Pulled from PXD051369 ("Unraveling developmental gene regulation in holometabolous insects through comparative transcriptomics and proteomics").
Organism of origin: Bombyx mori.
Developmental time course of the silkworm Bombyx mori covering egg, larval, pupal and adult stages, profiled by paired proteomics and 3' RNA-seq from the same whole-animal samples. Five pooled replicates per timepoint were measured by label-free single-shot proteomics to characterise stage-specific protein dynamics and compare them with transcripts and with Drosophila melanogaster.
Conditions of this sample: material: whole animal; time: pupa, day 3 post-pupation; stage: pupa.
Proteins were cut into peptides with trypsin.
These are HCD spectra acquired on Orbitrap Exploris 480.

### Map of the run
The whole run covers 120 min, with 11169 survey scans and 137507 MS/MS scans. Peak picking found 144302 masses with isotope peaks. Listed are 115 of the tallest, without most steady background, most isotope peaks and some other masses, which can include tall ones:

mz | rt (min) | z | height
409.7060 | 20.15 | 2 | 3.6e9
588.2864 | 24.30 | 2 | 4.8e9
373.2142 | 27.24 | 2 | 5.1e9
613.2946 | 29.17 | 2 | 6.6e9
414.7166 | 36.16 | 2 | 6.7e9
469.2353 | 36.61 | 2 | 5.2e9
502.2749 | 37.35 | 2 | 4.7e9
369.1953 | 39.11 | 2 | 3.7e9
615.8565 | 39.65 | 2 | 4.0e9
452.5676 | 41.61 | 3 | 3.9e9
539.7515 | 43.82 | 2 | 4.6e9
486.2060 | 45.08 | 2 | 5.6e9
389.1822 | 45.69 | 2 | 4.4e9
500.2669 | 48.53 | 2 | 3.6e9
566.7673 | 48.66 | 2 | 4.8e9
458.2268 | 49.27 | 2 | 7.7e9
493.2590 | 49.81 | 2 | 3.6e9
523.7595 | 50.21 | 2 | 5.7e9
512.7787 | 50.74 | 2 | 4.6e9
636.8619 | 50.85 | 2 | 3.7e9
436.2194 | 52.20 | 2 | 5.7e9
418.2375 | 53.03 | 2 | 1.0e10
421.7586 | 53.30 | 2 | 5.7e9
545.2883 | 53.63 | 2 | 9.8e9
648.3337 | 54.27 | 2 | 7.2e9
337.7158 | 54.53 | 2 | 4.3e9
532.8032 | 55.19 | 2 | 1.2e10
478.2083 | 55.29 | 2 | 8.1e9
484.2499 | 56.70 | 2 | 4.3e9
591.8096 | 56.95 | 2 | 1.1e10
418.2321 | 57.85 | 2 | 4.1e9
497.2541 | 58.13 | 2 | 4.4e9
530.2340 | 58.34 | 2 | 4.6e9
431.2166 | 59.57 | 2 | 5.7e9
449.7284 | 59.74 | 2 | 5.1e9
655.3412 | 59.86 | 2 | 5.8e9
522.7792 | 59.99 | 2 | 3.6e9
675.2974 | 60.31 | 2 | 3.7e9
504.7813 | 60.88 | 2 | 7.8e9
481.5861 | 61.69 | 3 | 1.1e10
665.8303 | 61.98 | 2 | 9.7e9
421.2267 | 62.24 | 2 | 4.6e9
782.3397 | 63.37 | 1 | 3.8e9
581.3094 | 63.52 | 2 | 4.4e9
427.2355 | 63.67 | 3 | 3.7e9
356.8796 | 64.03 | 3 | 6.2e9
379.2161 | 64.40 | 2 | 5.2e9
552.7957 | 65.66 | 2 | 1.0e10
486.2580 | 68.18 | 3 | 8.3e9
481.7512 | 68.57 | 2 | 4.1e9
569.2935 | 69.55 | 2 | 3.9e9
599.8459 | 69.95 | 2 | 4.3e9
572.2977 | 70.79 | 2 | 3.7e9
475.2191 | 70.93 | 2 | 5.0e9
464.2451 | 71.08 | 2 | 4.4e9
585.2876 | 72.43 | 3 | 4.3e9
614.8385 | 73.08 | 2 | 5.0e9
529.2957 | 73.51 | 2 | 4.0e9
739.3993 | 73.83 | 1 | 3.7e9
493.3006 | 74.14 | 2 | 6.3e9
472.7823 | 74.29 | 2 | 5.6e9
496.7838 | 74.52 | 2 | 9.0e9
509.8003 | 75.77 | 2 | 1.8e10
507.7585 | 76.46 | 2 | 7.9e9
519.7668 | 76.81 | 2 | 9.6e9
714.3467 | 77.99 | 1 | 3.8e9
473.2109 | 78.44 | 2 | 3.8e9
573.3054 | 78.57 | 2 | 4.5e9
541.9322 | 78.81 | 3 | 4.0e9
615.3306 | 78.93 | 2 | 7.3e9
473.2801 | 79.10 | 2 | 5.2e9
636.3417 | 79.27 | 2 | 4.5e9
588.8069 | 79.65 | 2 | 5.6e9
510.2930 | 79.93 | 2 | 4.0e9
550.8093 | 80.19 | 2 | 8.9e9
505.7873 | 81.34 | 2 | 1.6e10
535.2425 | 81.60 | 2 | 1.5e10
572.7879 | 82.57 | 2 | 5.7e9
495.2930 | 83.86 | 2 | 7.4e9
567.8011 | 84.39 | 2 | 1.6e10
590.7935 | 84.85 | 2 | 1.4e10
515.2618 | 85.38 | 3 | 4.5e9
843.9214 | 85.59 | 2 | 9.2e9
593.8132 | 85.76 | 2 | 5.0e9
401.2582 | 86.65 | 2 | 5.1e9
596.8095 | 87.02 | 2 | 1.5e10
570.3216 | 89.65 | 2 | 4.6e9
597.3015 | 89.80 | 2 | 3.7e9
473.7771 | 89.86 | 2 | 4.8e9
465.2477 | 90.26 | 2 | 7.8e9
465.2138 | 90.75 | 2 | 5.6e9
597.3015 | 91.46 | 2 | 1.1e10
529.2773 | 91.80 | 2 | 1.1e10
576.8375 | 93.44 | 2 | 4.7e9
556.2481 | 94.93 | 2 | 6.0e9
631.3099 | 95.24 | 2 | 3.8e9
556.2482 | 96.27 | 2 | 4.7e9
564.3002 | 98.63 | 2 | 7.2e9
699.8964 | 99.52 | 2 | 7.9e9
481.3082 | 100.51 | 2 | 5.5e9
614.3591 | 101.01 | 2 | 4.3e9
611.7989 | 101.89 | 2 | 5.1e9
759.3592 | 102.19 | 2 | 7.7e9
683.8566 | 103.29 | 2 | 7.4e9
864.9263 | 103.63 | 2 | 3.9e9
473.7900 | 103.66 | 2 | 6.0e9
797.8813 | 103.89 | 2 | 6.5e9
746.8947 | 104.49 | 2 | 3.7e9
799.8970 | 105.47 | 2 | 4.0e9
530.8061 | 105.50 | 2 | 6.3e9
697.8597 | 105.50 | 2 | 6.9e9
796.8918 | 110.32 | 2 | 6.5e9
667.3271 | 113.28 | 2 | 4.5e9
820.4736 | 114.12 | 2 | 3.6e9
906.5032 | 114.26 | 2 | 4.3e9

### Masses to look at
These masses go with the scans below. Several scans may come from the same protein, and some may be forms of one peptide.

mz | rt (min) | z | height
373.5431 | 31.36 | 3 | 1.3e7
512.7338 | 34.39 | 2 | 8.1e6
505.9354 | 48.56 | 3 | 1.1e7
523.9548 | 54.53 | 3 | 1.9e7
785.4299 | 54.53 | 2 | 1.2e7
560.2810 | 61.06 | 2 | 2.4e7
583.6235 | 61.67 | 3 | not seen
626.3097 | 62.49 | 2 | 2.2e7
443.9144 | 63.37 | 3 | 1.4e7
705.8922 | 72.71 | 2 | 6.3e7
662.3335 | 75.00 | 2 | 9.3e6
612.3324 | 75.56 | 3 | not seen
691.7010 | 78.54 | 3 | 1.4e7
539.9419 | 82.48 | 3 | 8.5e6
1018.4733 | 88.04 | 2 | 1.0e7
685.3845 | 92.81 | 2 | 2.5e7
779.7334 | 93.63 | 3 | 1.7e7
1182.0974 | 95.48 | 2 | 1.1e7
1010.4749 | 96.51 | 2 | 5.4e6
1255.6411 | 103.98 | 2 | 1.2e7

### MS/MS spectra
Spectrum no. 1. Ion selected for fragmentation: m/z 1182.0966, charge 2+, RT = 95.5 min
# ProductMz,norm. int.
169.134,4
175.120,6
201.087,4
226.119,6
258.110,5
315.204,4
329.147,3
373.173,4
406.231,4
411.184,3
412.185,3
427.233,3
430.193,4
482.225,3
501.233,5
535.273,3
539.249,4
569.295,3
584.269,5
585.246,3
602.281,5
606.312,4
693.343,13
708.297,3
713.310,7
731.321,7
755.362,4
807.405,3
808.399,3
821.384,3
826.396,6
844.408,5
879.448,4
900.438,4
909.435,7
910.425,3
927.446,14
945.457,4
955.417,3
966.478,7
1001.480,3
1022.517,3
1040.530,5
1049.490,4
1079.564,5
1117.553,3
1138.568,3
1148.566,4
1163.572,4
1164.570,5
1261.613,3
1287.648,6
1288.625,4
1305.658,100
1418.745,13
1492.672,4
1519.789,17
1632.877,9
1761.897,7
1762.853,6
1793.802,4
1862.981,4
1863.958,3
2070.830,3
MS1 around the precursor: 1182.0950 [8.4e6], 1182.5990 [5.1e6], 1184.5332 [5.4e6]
Sequence: ATAEQTELTIPELSSVSAETASK [99%]
Fragment annotation: 1305.658 is y13 | 1519.789 is y15 | 927.446 is b9-18 | 1418.745 is y14 | 693.343 is y7 | 1632.877 is y16 | 731.321 is b7 | 966.478 is y10 | 713.310 is b7-18 | 226.119 is b3-18 | 826.396 is b8-18 | 1287.648 is y13-18 | 602.281 is b6 | 584.269 is b6-18 | 1040.530 is b10-18 | 258.110 is internal EQ | 844.408 is b8 | 1079.564 is y11 | 501.233 is b5 | 373.173 is b4 | 606.312 is y6 | 201.087 is internal AE | 879.448 is y9 | 430.193 is internal TAEQ | 1862.981 is y18 | 1288.625 is y13-17 | 406.231 is y4 | 945.457 is b9 | 535.273 is y5 | 329.147 is internal AEQ | 1138.568 is b11-17

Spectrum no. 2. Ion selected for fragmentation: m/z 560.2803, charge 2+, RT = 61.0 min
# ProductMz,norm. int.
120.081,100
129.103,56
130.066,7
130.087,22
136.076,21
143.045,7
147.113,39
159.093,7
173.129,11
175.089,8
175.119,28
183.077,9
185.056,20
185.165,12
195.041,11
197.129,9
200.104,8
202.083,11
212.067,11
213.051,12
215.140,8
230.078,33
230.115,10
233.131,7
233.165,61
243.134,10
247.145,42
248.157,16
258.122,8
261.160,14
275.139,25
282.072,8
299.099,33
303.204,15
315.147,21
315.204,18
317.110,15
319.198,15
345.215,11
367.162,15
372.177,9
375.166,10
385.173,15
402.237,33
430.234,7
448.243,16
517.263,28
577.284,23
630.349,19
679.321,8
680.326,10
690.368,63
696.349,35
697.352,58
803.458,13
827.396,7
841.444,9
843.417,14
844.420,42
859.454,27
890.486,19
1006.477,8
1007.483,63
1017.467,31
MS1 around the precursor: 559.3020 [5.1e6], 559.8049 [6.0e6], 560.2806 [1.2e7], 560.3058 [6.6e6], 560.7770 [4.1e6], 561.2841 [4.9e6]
Sequence: DNSILEEATK [99%]
Fragment annotation: 690.368 is y6 | 129.103 is y1-18 | 147.113 is y1 | 230.078 is b2 | 299.099 is b3-18 | 577.284 is y5 | 130.087 is y1-17 | 890.486 is y8 | 448.243 is y4 | 317.110 is b3 | 319.198 is y3 | 803.458 is y7 | 213.051 is b2-17 | 212.067 is b2-18 | 202.083 is a2 | 372.177 is internal LEE | 430.234 is y4-18

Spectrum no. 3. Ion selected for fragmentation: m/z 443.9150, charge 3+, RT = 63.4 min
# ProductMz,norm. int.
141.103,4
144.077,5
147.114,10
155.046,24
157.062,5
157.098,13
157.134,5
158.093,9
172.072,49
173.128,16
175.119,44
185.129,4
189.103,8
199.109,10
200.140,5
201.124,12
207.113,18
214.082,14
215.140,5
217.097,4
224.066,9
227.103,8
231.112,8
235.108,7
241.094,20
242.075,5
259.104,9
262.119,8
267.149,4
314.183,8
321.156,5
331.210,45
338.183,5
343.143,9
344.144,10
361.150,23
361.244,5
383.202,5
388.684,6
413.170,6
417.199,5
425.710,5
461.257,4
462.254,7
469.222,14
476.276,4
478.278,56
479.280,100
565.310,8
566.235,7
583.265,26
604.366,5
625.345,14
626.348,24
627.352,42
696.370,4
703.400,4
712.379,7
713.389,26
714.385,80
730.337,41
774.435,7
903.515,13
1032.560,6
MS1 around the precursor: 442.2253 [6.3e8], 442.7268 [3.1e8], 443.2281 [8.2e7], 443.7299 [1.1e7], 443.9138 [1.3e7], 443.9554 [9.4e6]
Sequence: ISPEADIKDLTK [90%]
Fragment annotation: 173.128 is a2 | 903.515 is y8 | 201.124 is b2 | 147.114 is y1 | 565.310 is y10(2+) | 1032.560 is y9 | 604.366 is y5 | 361.244 is y3 | 476.276 is y4

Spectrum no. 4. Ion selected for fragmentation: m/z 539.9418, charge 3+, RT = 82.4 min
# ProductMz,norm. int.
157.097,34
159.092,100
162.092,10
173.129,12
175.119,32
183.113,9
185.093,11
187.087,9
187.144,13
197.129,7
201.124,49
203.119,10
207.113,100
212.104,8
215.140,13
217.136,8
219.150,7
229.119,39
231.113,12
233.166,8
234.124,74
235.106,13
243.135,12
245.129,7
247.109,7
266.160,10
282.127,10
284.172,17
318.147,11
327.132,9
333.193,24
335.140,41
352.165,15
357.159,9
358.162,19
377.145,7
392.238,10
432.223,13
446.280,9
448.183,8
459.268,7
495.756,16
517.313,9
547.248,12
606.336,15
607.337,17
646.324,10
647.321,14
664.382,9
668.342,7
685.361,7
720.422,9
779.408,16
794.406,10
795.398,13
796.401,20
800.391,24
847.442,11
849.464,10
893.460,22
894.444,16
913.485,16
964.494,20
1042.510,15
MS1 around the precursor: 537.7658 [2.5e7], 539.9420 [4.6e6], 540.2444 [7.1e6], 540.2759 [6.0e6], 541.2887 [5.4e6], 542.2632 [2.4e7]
Sequence: SFIDIEIDQSSVHK [90%]
Fragment annotation: 207.113 is a2 | 800.391 is y7 | 284.172 is y2 | 913.485 is y8 | 1042.510 is y9 | 235.106 is b2 | 266.160 is y2-18 | 685.361 is y6 | 668.342 is y6-17

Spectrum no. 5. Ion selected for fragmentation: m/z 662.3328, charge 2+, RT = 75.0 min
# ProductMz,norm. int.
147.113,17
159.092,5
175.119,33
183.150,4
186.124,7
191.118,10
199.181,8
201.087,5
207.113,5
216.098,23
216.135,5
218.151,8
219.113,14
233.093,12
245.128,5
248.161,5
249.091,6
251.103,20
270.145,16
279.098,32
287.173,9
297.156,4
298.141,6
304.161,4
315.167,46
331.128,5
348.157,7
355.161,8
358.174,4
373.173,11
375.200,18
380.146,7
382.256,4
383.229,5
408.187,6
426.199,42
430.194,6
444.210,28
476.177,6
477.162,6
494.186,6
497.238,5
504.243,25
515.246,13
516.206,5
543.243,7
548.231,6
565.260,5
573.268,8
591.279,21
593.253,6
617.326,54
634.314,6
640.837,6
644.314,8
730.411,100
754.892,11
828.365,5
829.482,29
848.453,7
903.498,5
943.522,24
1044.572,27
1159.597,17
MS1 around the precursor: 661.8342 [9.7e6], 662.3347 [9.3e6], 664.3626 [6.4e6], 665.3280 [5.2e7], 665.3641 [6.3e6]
Sequence: YDTNVLLEAER selected as M+1 [99%]
Fragment annotation: 730.411 is y6 | 617.326 is y5 | 315.167 is internal TNV | 175.119 is y1 | 279.098 is b2 | 829.482 is y7 | 1044.572 is y9 | 504.243 is y4 | 943.522 is y8 | 216.098 is internal TN | 251.103 is a2 | 375.200 is y3 | 1159.597 is y10 | 380.146 is b3 | 494.186 is b4 | 593.253 is b5 | 430.194 is internal DTNV | 477.162 is b4-17 | 476.177 is b4-18 | 201.087 is internal EA | 565.260 is a5 | 331.128 is internal DTN | 297.156 is internal TNV-18 | 304.161 is y2 | 358.174 is y3-17

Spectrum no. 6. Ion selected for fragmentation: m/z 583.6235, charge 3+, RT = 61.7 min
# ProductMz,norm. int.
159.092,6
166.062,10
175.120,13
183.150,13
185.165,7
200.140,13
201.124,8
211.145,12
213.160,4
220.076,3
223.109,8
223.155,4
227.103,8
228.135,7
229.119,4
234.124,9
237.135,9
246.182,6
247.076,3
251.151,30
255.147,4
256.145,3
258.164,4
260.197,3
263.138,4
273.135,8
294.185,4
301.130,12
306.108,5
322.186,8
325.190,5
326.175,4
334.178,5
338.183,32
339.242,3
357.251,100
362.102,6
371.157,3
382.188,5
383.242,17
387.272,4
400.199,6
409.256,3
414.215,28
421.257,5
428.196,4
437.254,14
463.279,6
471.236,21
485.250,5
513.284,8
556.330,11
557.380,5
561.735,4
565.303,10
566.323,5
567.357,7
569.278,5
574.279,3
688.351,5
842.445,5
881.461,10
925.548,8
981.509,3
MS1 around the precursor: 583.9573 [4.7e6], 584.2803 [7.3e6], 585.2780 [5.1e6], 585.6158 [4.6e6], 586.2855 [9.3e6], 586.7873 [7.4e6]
Sequence: MDDISDFPQSQKPLK [55%]
Fragment annotation: 357.251 is y3 | 925.548 is y8 | 463.279 is y8(2+) | 362.102 is b3 | 260.197 is y2 | 247.076 is b2 | 339.242 is y3-18

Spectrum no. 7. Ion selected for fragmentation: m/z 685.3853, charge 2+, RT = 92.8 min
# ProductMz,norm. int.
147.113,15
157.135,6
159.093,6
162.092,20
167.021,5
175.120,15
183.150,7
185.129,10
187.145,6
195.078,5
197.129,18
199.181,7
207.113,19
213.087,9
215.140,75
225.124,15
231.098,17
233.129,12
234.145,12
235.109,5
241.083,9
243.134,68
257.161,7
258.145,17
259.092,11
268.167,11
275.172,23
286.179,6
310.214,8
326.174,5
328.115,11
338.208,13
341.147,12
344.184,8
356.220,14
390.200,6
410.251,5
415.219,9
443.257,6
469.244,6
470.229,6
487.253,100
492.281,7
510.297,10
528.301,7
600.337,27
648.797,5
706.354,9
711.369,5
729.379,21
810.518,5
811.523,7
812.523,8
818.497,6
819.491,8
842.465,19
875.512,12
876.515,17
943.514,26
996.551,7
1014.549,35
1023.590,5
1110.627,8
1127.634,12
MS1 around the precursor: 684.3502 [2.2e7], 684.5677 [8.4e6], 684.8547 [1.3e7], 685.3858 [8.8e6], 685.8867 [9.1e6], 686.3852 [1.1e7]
Sequence: ELIATLELPDQK [99%]
Fragment annotation: 487.253 is y4 | 215.140 is a2 | 243.134 is b2 | 1014.549 is y9 | 600.337 is y5 | 943.514 is y8 | 275.172 is y2 | 729.379 is y6 | 842.465 is y7 | 258.145 is y2-17 | 225.124 is b2-18 | 147.113 is y1 | 356.220 is b3 | 338.208 is b3-18 | 341.147 is internal PDQ | 1127.634 is y10 | 268.167 is internal IAT-18 | 510.297 is b5-18 | 185.129 is internal IA | 213.087 is internal PD | 415.219 is internal ATLE | 344.184 is internal TLE | 257.161 is y2-18 | 528.301 is b5 | 470.229 is y4-17 | 157.135 is internal IA-28 | 390.200 is y3 | 286.179 is internal IAT | 469.244 is y4-18 | 711.369 is y6-18 | 326.174 is internal LPD

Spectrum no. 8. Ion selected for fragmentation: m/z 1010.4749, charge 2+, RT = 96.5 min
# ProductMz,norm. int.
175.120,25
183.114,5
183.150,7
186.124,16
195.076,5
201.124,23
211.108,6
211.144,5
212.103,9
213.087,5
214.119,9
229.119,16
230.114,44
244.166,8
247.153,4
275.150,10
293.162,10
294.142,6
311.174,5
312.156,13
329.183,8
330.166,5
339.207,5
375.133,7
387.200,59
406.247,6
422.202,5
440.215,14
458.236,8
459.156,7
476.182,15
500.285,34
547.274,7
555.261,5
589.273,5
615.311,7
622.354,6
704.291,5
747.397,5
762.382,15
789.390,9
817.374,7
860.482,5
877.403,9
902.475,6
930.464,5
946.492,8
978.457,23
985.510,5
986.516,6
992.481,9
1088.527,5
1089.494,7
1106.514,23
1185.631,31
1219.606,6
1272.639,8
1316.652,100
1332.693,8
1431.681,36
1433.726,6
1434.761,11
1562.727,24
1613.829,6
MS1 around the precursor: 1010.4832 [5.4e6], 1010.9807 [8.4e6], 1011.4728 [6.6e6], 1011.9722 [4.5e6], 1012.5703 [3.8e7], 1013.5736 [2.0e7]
Sequence: EVTQMDPIQTDFDIPDR [99%]
Fragment annotation: 1316.652 is y11 | 387.200 is y3 | 230.114 is internal TQ | 1431.681 is y12 | 500.285 is y4 | 175.120 is y1 | 1562.727 is y13 | 978.457 is y8 | 201.124 is a2 | 1106.514 is y9 | 229.119 is b2 | 476.182 is internal TQMD | 762.382 is y6 | 440.215 is b4-18 | 312.156 is b3-18 | 877.403 is y7 | 212.103 is internal TQ-18 | 329.183 is internal VTQ | 183.150 is internal PI-28 | 1089.494 is y9-17 | 375.133 is internal QMD | 615.311 is y5 | 1219.606 is y10 | 211.108 is b2-18 | 704.291 is b6 | 211.144 is internal PI | 213.087 is internal DP | 330.166 is b3 | 589.273 is b5 | 311.174 is internal VTQ-18

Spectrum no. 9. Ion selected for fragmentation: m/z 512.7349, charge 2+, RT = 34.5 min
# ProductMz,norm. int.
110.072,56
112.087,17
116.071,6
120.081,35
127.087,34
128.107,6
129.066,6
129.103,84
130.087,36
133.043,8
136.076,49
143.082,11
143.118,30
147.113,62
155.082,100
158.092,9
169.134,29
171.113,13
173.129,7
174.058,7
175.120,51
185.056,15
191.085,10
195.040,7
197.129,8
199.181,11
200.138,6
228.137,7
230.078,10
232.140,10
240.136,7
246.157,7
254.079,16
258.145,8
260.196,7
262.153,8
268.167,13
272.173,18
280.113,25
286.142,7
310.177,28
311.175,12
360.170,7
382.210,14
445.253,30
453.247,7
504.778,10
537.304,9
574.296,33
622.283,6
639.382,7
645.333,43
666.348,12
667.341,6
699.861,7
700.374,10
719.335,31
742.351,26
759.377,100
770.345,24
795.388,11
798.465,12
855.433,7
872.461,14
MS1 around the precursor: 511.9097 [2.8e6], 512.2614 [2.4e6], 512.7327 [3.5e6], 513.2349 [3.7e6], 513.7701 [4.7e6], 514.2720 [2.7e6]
Sequence: DNEENIYK [85%]
Fragment annotation: 129.103 is y1-18 | 147.113 is y1 | 136.076 is imm(Y) | 130.087 is y1-17 | 310.177 is y2 | 666.348 is y5 | 795.388 is y6 | 230.078 is b2 | 537.304 is y4

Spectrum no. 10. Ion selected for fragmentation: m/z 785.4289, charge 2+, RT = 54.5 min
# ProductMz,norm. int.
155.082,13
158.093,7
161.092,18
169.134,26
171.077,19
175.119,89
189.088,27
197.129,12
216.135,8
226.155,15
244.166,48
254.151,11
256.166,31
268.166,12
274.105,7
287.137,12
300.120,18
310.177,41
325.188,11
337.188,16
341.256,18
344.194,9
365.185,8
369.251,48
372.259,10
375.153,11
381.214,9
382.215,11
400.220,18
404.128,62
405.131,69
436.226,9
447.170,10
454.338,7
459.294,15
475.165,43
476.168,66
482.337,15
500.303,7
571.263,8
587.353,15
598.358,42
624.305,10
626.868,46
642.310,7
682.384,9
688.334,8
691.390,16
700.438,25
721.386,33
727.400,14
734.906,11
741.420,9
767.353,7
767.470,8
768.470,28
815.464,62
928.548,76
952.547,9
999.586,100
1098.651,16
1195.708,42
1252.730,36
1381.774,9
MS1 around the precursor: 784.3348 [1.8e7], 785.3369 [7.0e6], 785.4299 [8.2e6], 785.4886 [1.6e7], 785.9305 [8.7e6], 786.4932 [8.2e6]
Sequence: TSEGPVAIDIQSKPK [99%]
Fragment annotation: 999.586 is y9 | 928.548 is y8 | 815.464 is y7 | 244.166 is y2 | 626.868 is y12(2+) | 1195.708 is y11 | 598.358 is y11(2+) | 1252.730 is y12 | 189.088 is b2 | 169.134 is internal PV-28 | 700.438 is y6 | 171.077 is b2-18 | 300.120 is b3-18 | 161.092 is a2 | 1098.651 is y10 | 691.390 is y13(2+) | 459.294 is y4 | 226.155 is y2-18 | 587.353 is y5 | 155.082 is internal GP | 268.166 is internal PVA | 197.129 is internal PV | 734.906 is y14(2+) | 325.188 is internal GPVA | 254.151 is internal GPV | 375.153 is b4 | 624.305 is b7-18 | 372.259 is y3 | 1381.774 is y13 | 682.384 is y13-18(2+) | 344.194 is internal QSK | 216.135 is internal SK | 642.310 is b7 | 274.105 is internal SEG

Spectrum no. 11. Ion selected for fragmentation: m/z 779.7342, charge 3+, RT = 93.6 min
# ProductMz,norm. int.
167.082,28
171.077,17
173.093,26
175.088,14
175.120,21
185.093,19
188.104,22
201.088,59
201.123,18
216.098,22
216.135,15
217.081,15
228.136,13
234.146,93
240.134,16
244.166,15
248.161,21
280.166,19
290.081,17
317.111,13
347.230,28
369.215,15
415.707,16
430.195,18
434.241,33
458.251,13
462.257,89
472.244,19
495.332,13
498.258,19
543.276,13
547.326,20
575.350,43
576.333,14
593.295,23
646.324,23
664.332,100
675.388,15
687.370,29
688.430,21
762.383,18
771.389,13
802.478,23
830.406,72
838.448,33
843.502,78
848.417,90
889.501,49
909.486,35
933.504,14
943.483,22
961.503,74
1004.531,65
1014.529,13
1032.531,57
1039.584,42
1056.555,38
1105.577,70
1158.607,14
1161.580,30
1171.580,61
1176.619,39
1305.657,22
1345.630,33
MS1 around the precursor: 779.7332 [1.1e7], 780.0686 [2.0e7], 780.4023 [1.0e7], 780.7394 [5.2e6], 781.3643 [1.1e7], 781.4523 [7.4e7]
Sequence: KTDTFAPSIAEATDSNLIDISK [99%]
Fragment annotation: 664.332 is b6 | 234.146 is y2 | 848.417 is b8 | 462.257 is y4 | 961.503 is b9 | 830.406 is b8-18 | 1105.577 is y10 | 1004.531 is y9 | 201.088 is internal AE | 1032.531 is b10 | 889.501 is y8 | 1176.619 is y11 | 1161.580 is b11 | 167.082 is internal PS-18 | 347.230 is y3 | 173.093 is b3(2+) | 646.324 is b6-18 | 593.295 is b5 | 1305.657 is y12 | 943.483 is b9-18 | 688.430 is y6 | 498.258 is internal PSIAE | 185.093 is internal PS | 201.123 is internal SI | 430.195 is internal DSNL | 415.707 is b8-18(2+) | 217.081 is internal TD | 369.215 is internal APSI | 216.135 is y2-18 | 1158.607 is y11-18 | 933.504 is a9 | 1014.529 is b10-18 | 317.111 is internal DSN | 228.136 is internal NL

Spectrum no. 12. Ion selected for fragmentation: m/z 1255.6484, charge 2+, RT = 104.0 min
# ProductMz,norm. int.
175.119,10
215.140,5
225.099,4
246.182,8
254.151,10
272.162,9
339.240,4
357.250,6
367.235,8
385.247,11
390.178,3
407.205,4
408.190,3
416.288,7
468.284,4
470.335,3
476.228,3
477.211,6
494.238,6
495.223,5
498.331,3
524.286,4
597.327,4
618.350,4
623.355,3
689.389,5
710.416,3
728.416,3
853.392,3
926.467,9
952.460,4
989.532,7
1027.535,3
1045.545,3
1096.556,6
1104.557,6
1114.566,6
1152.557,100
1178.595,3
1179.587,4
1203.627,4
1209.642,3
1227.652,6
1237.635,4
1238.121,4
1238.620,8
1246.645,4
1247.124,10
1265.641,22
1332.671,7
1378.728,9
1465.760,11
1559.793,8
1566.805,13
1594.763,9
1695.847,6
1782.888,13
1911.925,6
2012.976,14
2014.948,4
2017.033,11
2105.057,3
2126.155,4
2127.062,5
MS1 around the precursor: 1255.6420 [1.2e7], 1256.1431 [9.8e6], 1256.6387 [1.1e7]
Sequence: IGTIITESETSLIPESSEVSYVR [99%]
Fragment annotation: 1152.557 is y10 | 1265.641 is y11 | 2012.976 is y18 | 1782.888 is y16 | 1566.805 is y14 | 1465.760 is y13 | 385.247 is b4 | 175.119 is y1 | 254.151 is b3-18 | 1378.728 is y12 | 926.467 is y8 | 272.162 is b3 | 367.235 is b4-18 | 357.250 is a4 | 1911.925 is y17 | 1227.652 is b12-18 | 1114.566 is b11-18 | 1695.847 is y15 | 215.140 is internal TI | 524.286 is y4 | 1246.645 is p-18(2+) | 470.335 is a5 | 710.416 is b7-18 | 728.416 is b7 | 623.355 is y5 | 1045.545 is b10 | 498.331 is b5 | 1027.535 is b10-18

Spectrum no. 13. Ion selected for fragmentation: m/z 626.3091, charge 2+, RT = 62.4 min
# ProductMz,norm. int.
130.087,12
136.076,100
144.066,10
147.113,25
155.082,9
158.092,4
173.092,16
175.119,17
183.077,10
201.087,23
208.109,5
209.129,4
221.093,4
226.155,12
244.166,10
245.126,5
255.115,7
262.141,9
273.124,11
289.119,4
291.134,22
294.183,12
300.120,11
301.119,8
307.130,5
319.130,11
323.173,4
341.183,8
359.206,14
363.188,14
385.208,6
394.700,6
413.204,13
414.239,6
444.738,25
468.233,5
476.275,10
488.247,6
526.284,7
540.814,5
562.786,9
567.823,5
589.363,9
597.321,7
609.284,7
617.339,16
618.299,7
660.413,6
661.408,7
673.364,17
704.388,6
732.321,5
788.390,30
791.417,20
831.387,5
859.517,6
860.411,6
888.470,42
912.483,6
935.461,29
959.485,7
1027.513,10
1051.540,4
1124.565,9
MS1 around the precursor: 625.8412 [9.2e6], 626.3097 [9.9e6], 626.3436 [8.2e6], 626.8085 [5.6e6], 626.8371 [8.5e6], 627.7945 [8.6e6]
Sequence: EAYPSDIISEK [99%]
Fragment annotation: 136.076 is imm(Y) | 888.470 is y8 | 147.113 is y1 | 444.738 is y8(2+) | 201.087 is b2 | 791.417 is y7 | 173.092 is a2 | 363.188 is y3 | 413.204 is internal PSDI | 130.087 is y1-17 | 300.120 is internal PSD | 476.275 is y4 | 183.077 is b2-18 | 589.363 is y5 | 704.388 is y6 | 1051.540 is y9

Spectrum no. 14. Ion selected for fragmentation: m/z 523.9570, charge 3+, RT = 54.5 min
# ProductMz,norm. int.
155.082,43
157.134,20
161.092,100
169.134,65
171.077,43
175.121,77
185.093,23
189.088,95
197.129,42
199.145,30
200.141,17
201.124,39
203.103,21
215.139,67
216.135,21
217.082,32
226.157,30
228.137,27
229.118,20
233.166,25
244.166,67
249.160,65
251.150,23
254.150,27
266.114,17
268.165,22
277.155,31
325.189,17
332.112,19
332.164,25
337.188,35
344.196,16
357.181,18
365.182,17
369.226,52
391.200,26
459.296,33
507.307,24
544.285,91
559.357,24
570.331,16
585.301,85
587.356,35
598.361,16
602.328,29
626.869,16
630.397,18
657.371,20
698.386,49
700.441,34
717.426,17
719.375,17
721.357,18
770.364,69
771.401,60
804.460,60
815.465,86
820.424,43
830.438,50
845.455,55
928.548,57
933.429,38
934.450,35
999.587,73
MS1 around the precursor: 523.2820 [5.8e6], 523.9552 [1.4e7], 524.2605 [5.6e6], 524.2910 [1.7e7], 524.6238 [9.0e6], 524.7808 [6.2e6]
The same neutral mass as scan 10, in a different charge state and at about the same time. Recurring here: scan 10's y4, y5, y6, y7, y8, y9, y11(2+) and y12(2+).
Sequence: TSEGPVAIDIQSKPK [99%]
Fragment annotation: 161.092 is a2 | 189.088 is b2 | 815.465 is y7 | 999.587 is y9 | 244.166 is y2 | 928.548 is y8 | 171.077 is b2-18 | 587.356 is y5 | 700.441 is y6 | 459.296 is y4 | 226.157 is y2-18 | 254.150 is internal GPV | 268.165 is internal PVA | 357.181 is internal DIQ | 325.189 is internal GPVA | 570.331 is y5-17 | 598.361 is y11(2+) | 344.196 is internal QSK | 626.869 is y12(2+)
Likely also present: EISSATVALR (2+, m/z 523.80): 175.121 is y1 | 559.357 is y5 | 630.397 is y6 | 717.426 is y7 | 804.460 is y8

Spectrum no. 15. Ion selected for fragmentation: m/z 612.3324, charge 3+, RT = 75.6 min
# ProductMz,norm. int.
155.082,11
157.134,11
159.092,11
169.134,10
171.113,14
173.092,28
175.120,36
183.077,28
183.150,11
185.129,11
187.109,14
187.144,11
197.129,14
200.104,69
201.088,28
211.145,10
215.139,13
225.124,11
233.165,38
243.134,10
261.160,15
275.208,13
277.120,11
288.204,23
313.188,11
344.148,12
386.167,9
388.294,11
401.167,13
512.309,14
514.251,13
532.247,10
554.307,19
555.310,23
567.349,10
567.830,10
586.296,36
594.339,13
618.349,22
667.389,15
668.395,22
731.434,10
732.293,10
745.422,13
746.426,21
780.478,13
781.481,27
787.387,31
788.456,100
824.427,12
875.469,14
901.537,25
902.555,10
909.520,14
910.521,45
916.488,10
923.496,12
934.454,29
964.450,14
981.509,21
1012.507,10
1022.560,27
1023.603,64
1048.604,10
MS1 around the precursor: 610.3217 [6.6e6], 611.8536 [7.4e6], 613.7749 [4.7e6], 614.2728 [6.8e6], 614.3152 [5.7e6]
Sequence: VKDVESEFIGIDDLKK [90%]
Fragment annotation: 788.456 is y7 | 787.387 is b7 | 934.454 is b8 | 901.537 is y8 | 618.349 is y5 | 275.208 is y2 | 401.167 is internal GIDD | 344.148 is internal DVE | 388.294 is y3 | 211.145 is b2-17 | 731.434 is y6 | 1048.604 is y9
Likely also present: AQLELLHELR (2+, m/z 611.35): 175.120 is y1 | 200.104 is b2 | 288.204 is y2 | 313.188 is b3 | 554.307 is y4 | 667.389 is y5 | 780.478 is y6 | 909.520 is y7

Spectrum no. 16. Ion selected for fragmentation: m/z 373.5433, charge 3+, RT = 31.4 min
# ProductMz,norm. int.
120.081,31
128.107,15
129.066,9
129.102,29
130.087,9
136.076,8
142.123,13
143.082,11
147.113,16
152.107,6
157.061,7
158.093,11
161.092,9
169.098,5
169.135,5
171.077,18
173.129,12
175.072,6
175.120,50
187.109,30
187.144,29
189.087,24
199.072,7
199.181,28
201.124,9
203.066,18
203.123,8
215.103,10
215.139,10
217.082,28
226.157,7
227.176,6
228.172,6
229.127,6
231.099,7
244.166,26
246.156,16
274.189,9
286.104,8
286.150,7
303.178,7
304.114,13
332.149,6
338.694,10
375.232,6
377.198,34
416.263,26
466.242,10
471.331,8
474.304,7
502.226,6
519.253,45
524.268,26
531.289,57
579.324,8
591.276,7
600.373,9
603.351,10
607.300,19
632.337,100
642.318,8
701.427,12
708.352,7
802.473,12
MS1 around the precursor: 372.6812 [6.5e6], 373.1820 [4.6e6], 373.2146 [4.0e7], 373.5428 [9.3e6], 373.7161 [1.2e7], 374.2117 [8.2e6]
Sequence: TDVTTEVKPK selected as M+1 [90%]
Fragment annotation: 129.102 is y1-18 | 217.082 is b2 | 244.166 is y2 | 189.087 is a2 | 147.113 is y1 | 802.473 is y7 | 701.427 is y6 | 600.373 is y5 | 130.087 is y1-17 | 471.331 is y4 | 199.072 is b2-18 | 226.157 is y2-18

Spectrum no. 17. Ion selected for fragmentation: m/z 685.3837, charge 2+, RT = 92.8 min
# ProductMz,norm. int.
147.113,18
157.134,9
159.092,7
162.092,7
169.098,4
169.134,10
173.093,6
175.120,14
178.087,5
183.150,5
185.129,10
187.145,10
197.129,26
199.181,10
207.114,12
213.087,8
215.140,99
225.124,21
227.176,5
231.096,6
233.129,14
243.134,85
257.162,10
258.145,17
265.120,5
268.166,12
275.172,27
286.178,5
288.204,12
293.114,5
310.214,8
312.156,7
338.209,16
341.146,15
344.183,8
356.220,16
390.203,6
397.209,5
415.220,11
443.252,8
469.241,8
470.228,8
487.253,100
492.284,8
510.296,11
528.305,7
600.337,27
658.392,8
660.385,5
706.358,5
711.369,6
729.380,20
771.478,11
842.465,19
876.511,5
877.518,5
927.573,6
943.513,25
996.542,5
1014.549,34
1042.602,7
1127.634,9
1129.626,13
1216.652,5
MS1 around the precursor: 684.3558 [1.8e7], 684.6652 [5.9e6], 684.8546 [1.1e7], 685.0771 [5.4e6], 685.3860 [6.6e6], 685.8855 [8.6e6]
The same precursor as scan 7 and at about the same time. Shared peaks include that scan's y3, y4, y5, y6, y7, y8, y9 and y10.
Sequence: ELIATLELPDQK [99%]
Fragment annotation: 487.253 is y4 | 215.140 is a2 | 243.134 is b2 | 1014.549 is y9 | 600.337 is y5 | 275.172 is y2 | 943.513 is y8 | 225.124 is b2-18 | 729.380 is y6 | 842.465 is y7 | 147.113 is y1 | 258.145 is y2-17 | 338.209 is b3-18 | 356.220 is b3 | 341.146 is internal PDQ | 268.166 is internal IAT-18 | 510.296 is b5-18 | 415.220 is internal ATLE | 199.181 is internal LI-28 | 257.162 is y2-18 | 185.129 is internal IA | 1127.634 is y10 | 157.134 is internal IA-28 | 470.228 is y4-17 | 469.241 is y4-18 | 344.183 is internal TLE | 213.087 is internal PD | 528.305 is b5 | 390.203 is y3 | 711.369 is y6-18 | 173.093 is internal AT | 286.178 is internal IAT | 996.542 is y9-18 | 227.176 is internal LI

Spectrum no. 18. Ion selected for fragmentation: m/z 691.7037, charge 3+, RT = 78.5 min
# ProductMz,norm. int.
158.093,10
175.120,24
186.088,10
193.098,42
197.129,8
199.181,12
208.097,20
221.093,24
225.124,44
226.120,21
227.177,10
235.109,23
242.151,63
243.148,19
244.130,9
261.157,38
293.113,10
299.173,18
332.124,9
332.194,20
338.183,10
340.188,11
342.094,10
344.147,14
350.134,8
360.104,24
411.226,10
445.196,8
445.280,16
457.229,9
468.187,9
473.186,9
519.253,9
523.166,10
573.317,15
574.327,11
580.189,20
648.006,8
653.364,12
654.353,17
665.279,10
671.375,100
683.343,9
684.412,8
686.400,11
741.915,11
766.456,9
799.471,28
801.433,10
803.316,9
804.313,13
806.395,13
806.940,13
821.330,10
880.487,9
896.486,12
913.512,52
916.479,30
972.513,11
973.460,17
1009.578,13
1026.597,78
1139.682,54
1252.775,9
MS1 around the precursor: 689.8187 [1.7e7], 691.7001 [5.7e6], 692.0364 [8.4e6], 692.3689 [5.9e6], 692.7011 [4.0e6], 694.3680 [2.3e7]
Sequence: LQGYEDDIILNKPELANK [99%]
Fragment annotation: 671.375 is y6 | 1026.597 is y9 | 242.151 is b2 | 1139.682 is y10 | 913.512 is y8 | 225.124 is b2-17 | 193.098 is internal GY-28 | 261.157 is y2 | 916.479 is y16(2+) | 799.471 is y7 | 221.093 is internal GY | 360.104 is internal EDD | 332.194 is y3 | 243.148 is y2-18 | 299.173 is b3 | 654.353 is y6-17 | 445.280 is y4 | 344.147 is internal DDI | 1009.578 is y9-17 | 804.313 is b7-17 | 806.395 is b14-17(2+) | 653.364 is y6-18 | 896.486 is y8-17 | 199.181 is internal II-28 | 741.915 is y13(2+) | 340.188 is internal PEL | 574.327 is y5 | 411.226 is internal PELA | 342.094 is internal EDD-18 | 158.093 is internal QG-28 | 186.088 is internal QG | 227.177 is internal II | 293.113 is internal YE | 821.330 is b7 | 523.166 is internal YEDD | 1252.775 is y11 | 244.130 is y2-17 | 473.186 is internal EDDI | 332.124 is internal GYE-18 | 457.229 is internal DDII | 803.316 is b7-18 | 350.134 is internal GYE

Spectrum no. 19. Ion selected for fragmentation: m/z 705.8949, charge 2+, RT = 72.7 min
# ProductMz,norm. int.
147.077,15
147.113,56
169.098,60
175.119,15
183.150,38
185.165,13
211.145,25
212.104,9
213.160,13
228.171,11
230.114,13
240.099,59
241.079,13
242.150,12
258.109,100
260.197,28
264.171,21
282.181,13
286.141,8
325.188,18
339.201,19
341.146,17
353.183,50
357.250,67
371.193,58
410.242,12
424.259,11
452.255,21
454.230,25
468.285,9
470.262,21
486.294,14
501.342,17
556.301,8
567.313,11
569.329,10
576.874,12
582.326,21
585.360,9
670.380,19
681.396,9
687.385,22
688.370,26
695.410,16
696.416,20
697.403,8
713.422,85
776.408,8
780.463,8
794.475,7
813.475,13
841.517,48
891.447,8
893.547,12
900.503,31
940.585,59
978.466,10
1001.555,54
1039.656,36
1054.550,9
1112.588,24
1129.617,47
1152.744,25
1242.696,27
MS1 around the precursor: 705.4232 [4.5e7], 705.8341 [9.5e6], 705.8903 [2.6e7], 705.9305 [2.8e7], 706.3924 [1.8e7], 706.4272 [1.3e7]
Sequence: APIQTSVEVEPLK [99%]
Fragment annotation: 357.250 is y3 | 169.098 is b2 | 147.113 is y1 | 1001.555 is y9 | 1129.617 is y10 | 900.503 is y8 | 260.197 is y2 | 1242.696 is y11 | 1112.588 is y10-17 | 264.171 is b3-18 | 670.380 is y12(2+) | 339.201 is internal PIQ | 486.294 is y4 | 282.181 is b3 | 813.475 is y7 | 410.242 is b4 | 585.360 is y5 | 468.285 is y4-18 | 1054.550 is b10 | 556.301 is y10-18(2+)

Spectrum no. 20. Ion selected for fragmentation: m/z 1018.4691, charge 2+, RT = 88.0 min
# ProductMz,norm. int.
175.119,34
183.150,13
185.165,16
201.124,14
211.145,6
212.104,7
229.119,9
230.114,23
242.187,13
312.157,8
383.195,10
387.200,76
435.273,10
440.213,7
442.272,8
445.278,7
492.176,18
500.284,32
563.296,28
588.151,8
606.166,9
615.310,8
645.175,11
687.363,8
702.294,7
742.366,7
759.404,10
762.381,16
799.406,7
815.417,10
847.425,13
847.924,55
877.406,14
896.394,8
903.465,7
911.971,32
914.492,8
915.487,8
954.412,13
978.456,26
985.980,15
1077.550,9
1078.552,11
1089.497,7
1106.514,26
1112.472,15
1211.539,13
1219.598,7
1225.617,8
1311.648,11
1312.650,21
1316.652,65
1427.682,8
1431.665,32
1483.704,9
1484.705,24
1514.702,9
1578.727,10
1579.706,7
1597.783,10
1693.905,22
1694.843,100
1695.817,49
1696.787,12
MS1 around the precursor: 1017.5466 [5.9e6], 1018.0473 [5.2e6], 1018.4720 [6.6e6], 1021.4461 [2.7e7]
Compared with scan 8, this peptide measures about 15.99 Da heavier. The peaks in common include that scan's y4, y5, y6, y7, y8, y9, y10 and y11. Shifted by that mass: that scan's y13 to 1578.727.
Sequence: EVTQM[Oxidation]DPIQTDFDIPDR [99%]
Fragment annotation: 387.200 is y3 | 1316.652 is y11 | 175.119 is y1 | 500.284 is y4 | 978.456 is y8 | 1106.514 is y9 | 492.176 is internal TQM[Oxidation]D | 762.381 is y6 | 201.124 is a2 | 877.406 is y7 | 1578.727 is y13 | 229.119 is b2 | 615.310 is y5 | 312.157 is b3-18 | 440.213 is b4-18 | 1219.598 is y10 | 1089.497 is y9-17

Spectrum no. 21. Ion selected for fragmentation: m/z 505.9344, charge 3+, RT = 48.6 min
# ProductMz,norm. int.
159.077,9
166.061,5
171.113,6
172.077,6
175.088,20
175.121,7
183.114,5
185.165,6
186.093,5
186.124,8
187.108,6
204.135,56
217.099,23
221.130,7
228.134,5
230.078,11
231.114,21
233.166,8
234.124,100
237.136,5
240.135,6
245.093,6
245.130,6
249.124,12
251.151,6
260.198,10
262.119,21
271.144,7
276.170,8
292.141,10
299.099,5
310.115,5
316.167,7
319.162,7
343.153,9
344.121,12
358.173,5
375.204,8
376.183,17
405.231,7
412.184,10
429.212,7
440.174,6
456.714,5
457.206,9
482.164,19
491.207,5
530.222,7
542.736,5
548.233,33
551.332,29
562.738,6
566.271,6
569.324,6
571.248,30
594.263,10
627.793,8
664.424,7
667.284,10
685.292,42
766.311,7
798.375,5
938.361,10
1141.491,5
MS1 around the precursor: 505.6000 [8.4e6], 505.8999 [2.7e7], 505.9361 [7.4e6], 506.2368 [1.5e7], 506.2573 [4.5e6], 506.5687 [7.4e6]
Sequence: EFTTDEKLPGHIK selected as M+1 [65%]
Fragment annotation: 551.332 is y5 | 249.124 is a2 | 260.198 is y2 | 276.170 is y5(2+) | 664.424 is y6 | 569.324 is y10(2+)

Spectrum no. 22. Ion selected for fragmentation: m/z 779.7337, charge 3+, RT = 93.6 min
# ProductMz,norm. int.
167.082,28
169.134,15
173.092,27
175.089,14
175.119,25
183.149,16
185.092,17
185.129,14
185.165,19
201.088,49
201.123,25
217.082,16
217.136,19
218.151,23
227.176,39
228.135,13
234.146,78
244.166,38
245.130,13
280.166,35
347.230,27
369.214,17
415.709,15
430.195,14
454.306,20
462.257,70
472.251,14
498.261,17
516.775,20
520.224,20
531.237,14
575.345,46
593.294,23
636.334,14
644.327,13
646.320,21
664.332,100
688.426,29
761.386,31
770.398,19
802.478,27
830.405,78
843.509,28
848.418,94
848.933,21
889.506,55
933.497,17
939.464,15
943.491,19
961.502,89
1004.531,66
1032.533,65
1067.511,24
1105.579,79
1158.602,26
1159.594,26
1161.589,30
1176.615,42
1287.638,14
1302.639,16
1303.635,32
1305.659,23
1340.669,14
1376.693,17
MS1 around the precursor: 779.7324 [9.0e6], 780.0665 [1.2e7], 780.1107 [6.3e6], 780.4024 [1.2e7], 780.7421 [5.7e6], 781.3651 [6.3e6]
The same precursor as scan 11 and at about the same time. The peaks in common include scan 11's y3, y4, y6, y8, y9, y10, y11 and y12.
Sequence: KTDTFAPSIAEATDSNLIDISK [99%]
Fragment annotation: 664.332 is b6 | 848.418 is b8 | 961.502 is b9 | 1105.579 is y10 | 830.405 is b8-18 | 234.146 is y2 | 462.257 is y4 | 1004.531 is y9 | 1032.533 is b10 | 889.506 is y8 | 201.088 is internal AE | 575.345 is y5 | 1176.615 is y11 | 227.176 is internal LI | 761.386 is b7 | 1161.589 is b11 | 688.426 is y6 | 167.082 is internal PS-18 | 173.092 is b3(2+) | 347.230 is y3 | 1159.594 is y11-17 | 1158.602 is y11-18 | 201.123 is internal SI | 593.294 is b5 | 1305.659 is y12 | 646.320 is b6-18 | 516.775 is b10(2+) | 943.491 is b9-18 | 498.261 is internal PSIAE | 185.092 is internal PS | 1376.693 is y13 | 369.214 is internal APSI | 217.082 is internal TD | 415.709 is b8-18(2+) | 636.334 is a6 | 1287.638 is y12-18 | 472.251 is b9-18(2+) | 185.129 is internal IA | 430.195 is internal DSNL | 644.327 is y12-18(2+) | 228.135 is internal NL

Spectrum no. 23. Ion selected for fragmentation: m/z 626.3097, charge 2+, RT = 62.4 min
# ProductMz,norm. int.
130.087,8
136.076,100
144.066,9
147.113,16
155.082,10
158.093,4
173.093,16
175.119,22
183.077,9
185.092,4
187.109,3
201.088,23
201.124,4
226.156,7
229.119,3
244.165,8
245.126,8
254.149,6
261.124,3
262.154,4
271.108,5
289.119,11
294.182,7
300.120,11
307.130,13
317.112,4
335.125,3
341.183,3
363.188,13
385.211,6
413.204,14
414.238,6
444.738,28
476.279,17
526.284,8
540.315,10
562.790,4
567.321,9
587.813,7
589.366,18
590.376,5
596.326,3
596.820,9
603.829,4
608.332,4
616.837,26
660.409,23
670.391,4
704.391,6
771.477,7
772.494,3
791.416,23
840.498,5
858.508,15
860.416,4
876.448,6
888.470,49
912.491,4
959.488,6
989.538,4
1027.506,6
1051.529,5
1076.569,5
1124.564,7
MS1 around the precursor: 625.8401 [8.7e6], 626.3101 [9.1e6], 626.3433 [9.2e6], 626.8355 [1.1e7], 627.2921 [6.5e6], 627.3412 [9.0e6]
The same precursor as scan 13 and at about the same time. The peaks in common include scan 13's b2, y1, y3, y6, y7, y8, y8(2+) and y9.
Sequence: EAYPSDIISEK [99%]
Fragment annotation: 136.076 is imm(Y) | 888.470 is y8 | 444.738 is y8(2+) | 201.088 is b2 | 791.416 is y7 | 173.093 is a2 | 147.113 is y1 | 413.204 is internal PSDI | 363.188 is y3 | 300.120 is internal PSD | 183.077 is b2-18 | 130.087 is y1-17 | 526.284 is internal PSDII | 704.391 is y6 | 1051.529 is y9 | 201.124 is internal IS | 185.092 is internal PS | 261.124 is internal YP | 229.119 is internal DI

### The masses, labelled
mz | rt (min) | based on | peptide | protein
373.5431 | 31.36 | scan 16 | TDVTTEVKPK selected as M+1 | Nesprin-1 (A0A8R2LZD3)
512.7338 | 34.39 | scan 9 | DNEENIYK | Nesprin-1 (A0A8R2LZD3)
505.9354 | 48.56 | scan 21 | EFTTDEKLPGHIK selected as M+1 (uncertain) | Nesprin-1 (A0A8R2LZD3), if the peptide is right
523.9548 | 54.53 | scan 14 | TSEGPVAIDIQSKPK | Nesprin-1 (A0A8R2LZD3)
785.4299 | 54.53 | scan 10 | TSEGPVAIDIQSKPK | Nesprin-1 (A0A8R2LZD3)
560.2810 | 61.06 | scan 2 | DNSILEEATK | Nesprin-1 (A0A8R2LZD3)
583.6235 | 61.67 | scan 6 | MDDISDFPQSQKPLK (uncertain) | Nesprin-1 (A0A8R2LZD3), if the peptide is right
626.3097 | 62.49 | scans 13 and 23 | EAYPSDIISEK | Nesprin-1 (A0A8R2LZD3)
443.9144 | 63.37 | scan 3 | ISPEADIKDLTK | Nesprin-1 (A0A8R2LZD3)
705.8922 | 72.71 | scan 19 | APIQTSVEVEPLK | Nesprin-1 (A0A8R2LZD3)
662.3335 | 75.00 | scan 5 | YDTNVLLEAER selected as M+1 | Nesprin-1 (A0A8R2LZD3)
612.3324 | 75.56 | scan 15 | VKDVESEFIGIDDLKK | Nesprin-1 (A0A8R2LZD3)
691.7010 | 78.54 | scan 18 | LQGYEDDIILNKPELANK | Nesprin-1 (A0A8R2LZD3)
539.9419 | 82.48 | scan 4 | SFIDIEIDQSSVHK | Nesprin-1 (A0A8R2LZD3)
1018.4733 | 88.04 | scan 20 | EVTQM[Oxidation]DPIQTDFDIPDR | Nesprin-1 (A0A8R2LZD3)
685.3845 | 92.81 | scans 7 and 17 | ELIATLELPDQK | Nesprin-1 (A0A8R2LZD3)
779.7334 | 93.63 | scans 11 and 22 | KTDTFAPSIAEATDSNLIDISK | Nesprin-1 (A0A8R2LZD3)
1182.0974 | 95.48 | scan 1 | ATAEQTELTIPELSSVSAETASK | Nesprin-1 (A0A8R2LZD3)
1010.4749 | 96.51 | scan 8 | EVTQMDPIQTDFDIPDR | Nesprin-1 (A0A8R2LZD3)
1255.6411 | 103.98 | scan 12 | IGTIITESETSLIPESSEVSYVR | Nesprin-1 (A0A8R2LZD3)

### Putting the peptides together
- Scans 1, 2, 3, 4, 5, 7, 8, 9, 10, 11, 12, 13, 14, 15, 16, 17, 18, 19, 20, 22 and 23: 16 peptides of Nesprin-1 (A0A8R2LZD3). These scans cover residues 13208-13230, 13293-13328, 13334-13383, 13397-13408, 13427-13453, 13473-13482, 13593-13600, 13706-13741, 13756-13767, 13787-13797 and 13832-13841 of its 16957 residues. Scans 6 and 21 may belong here too.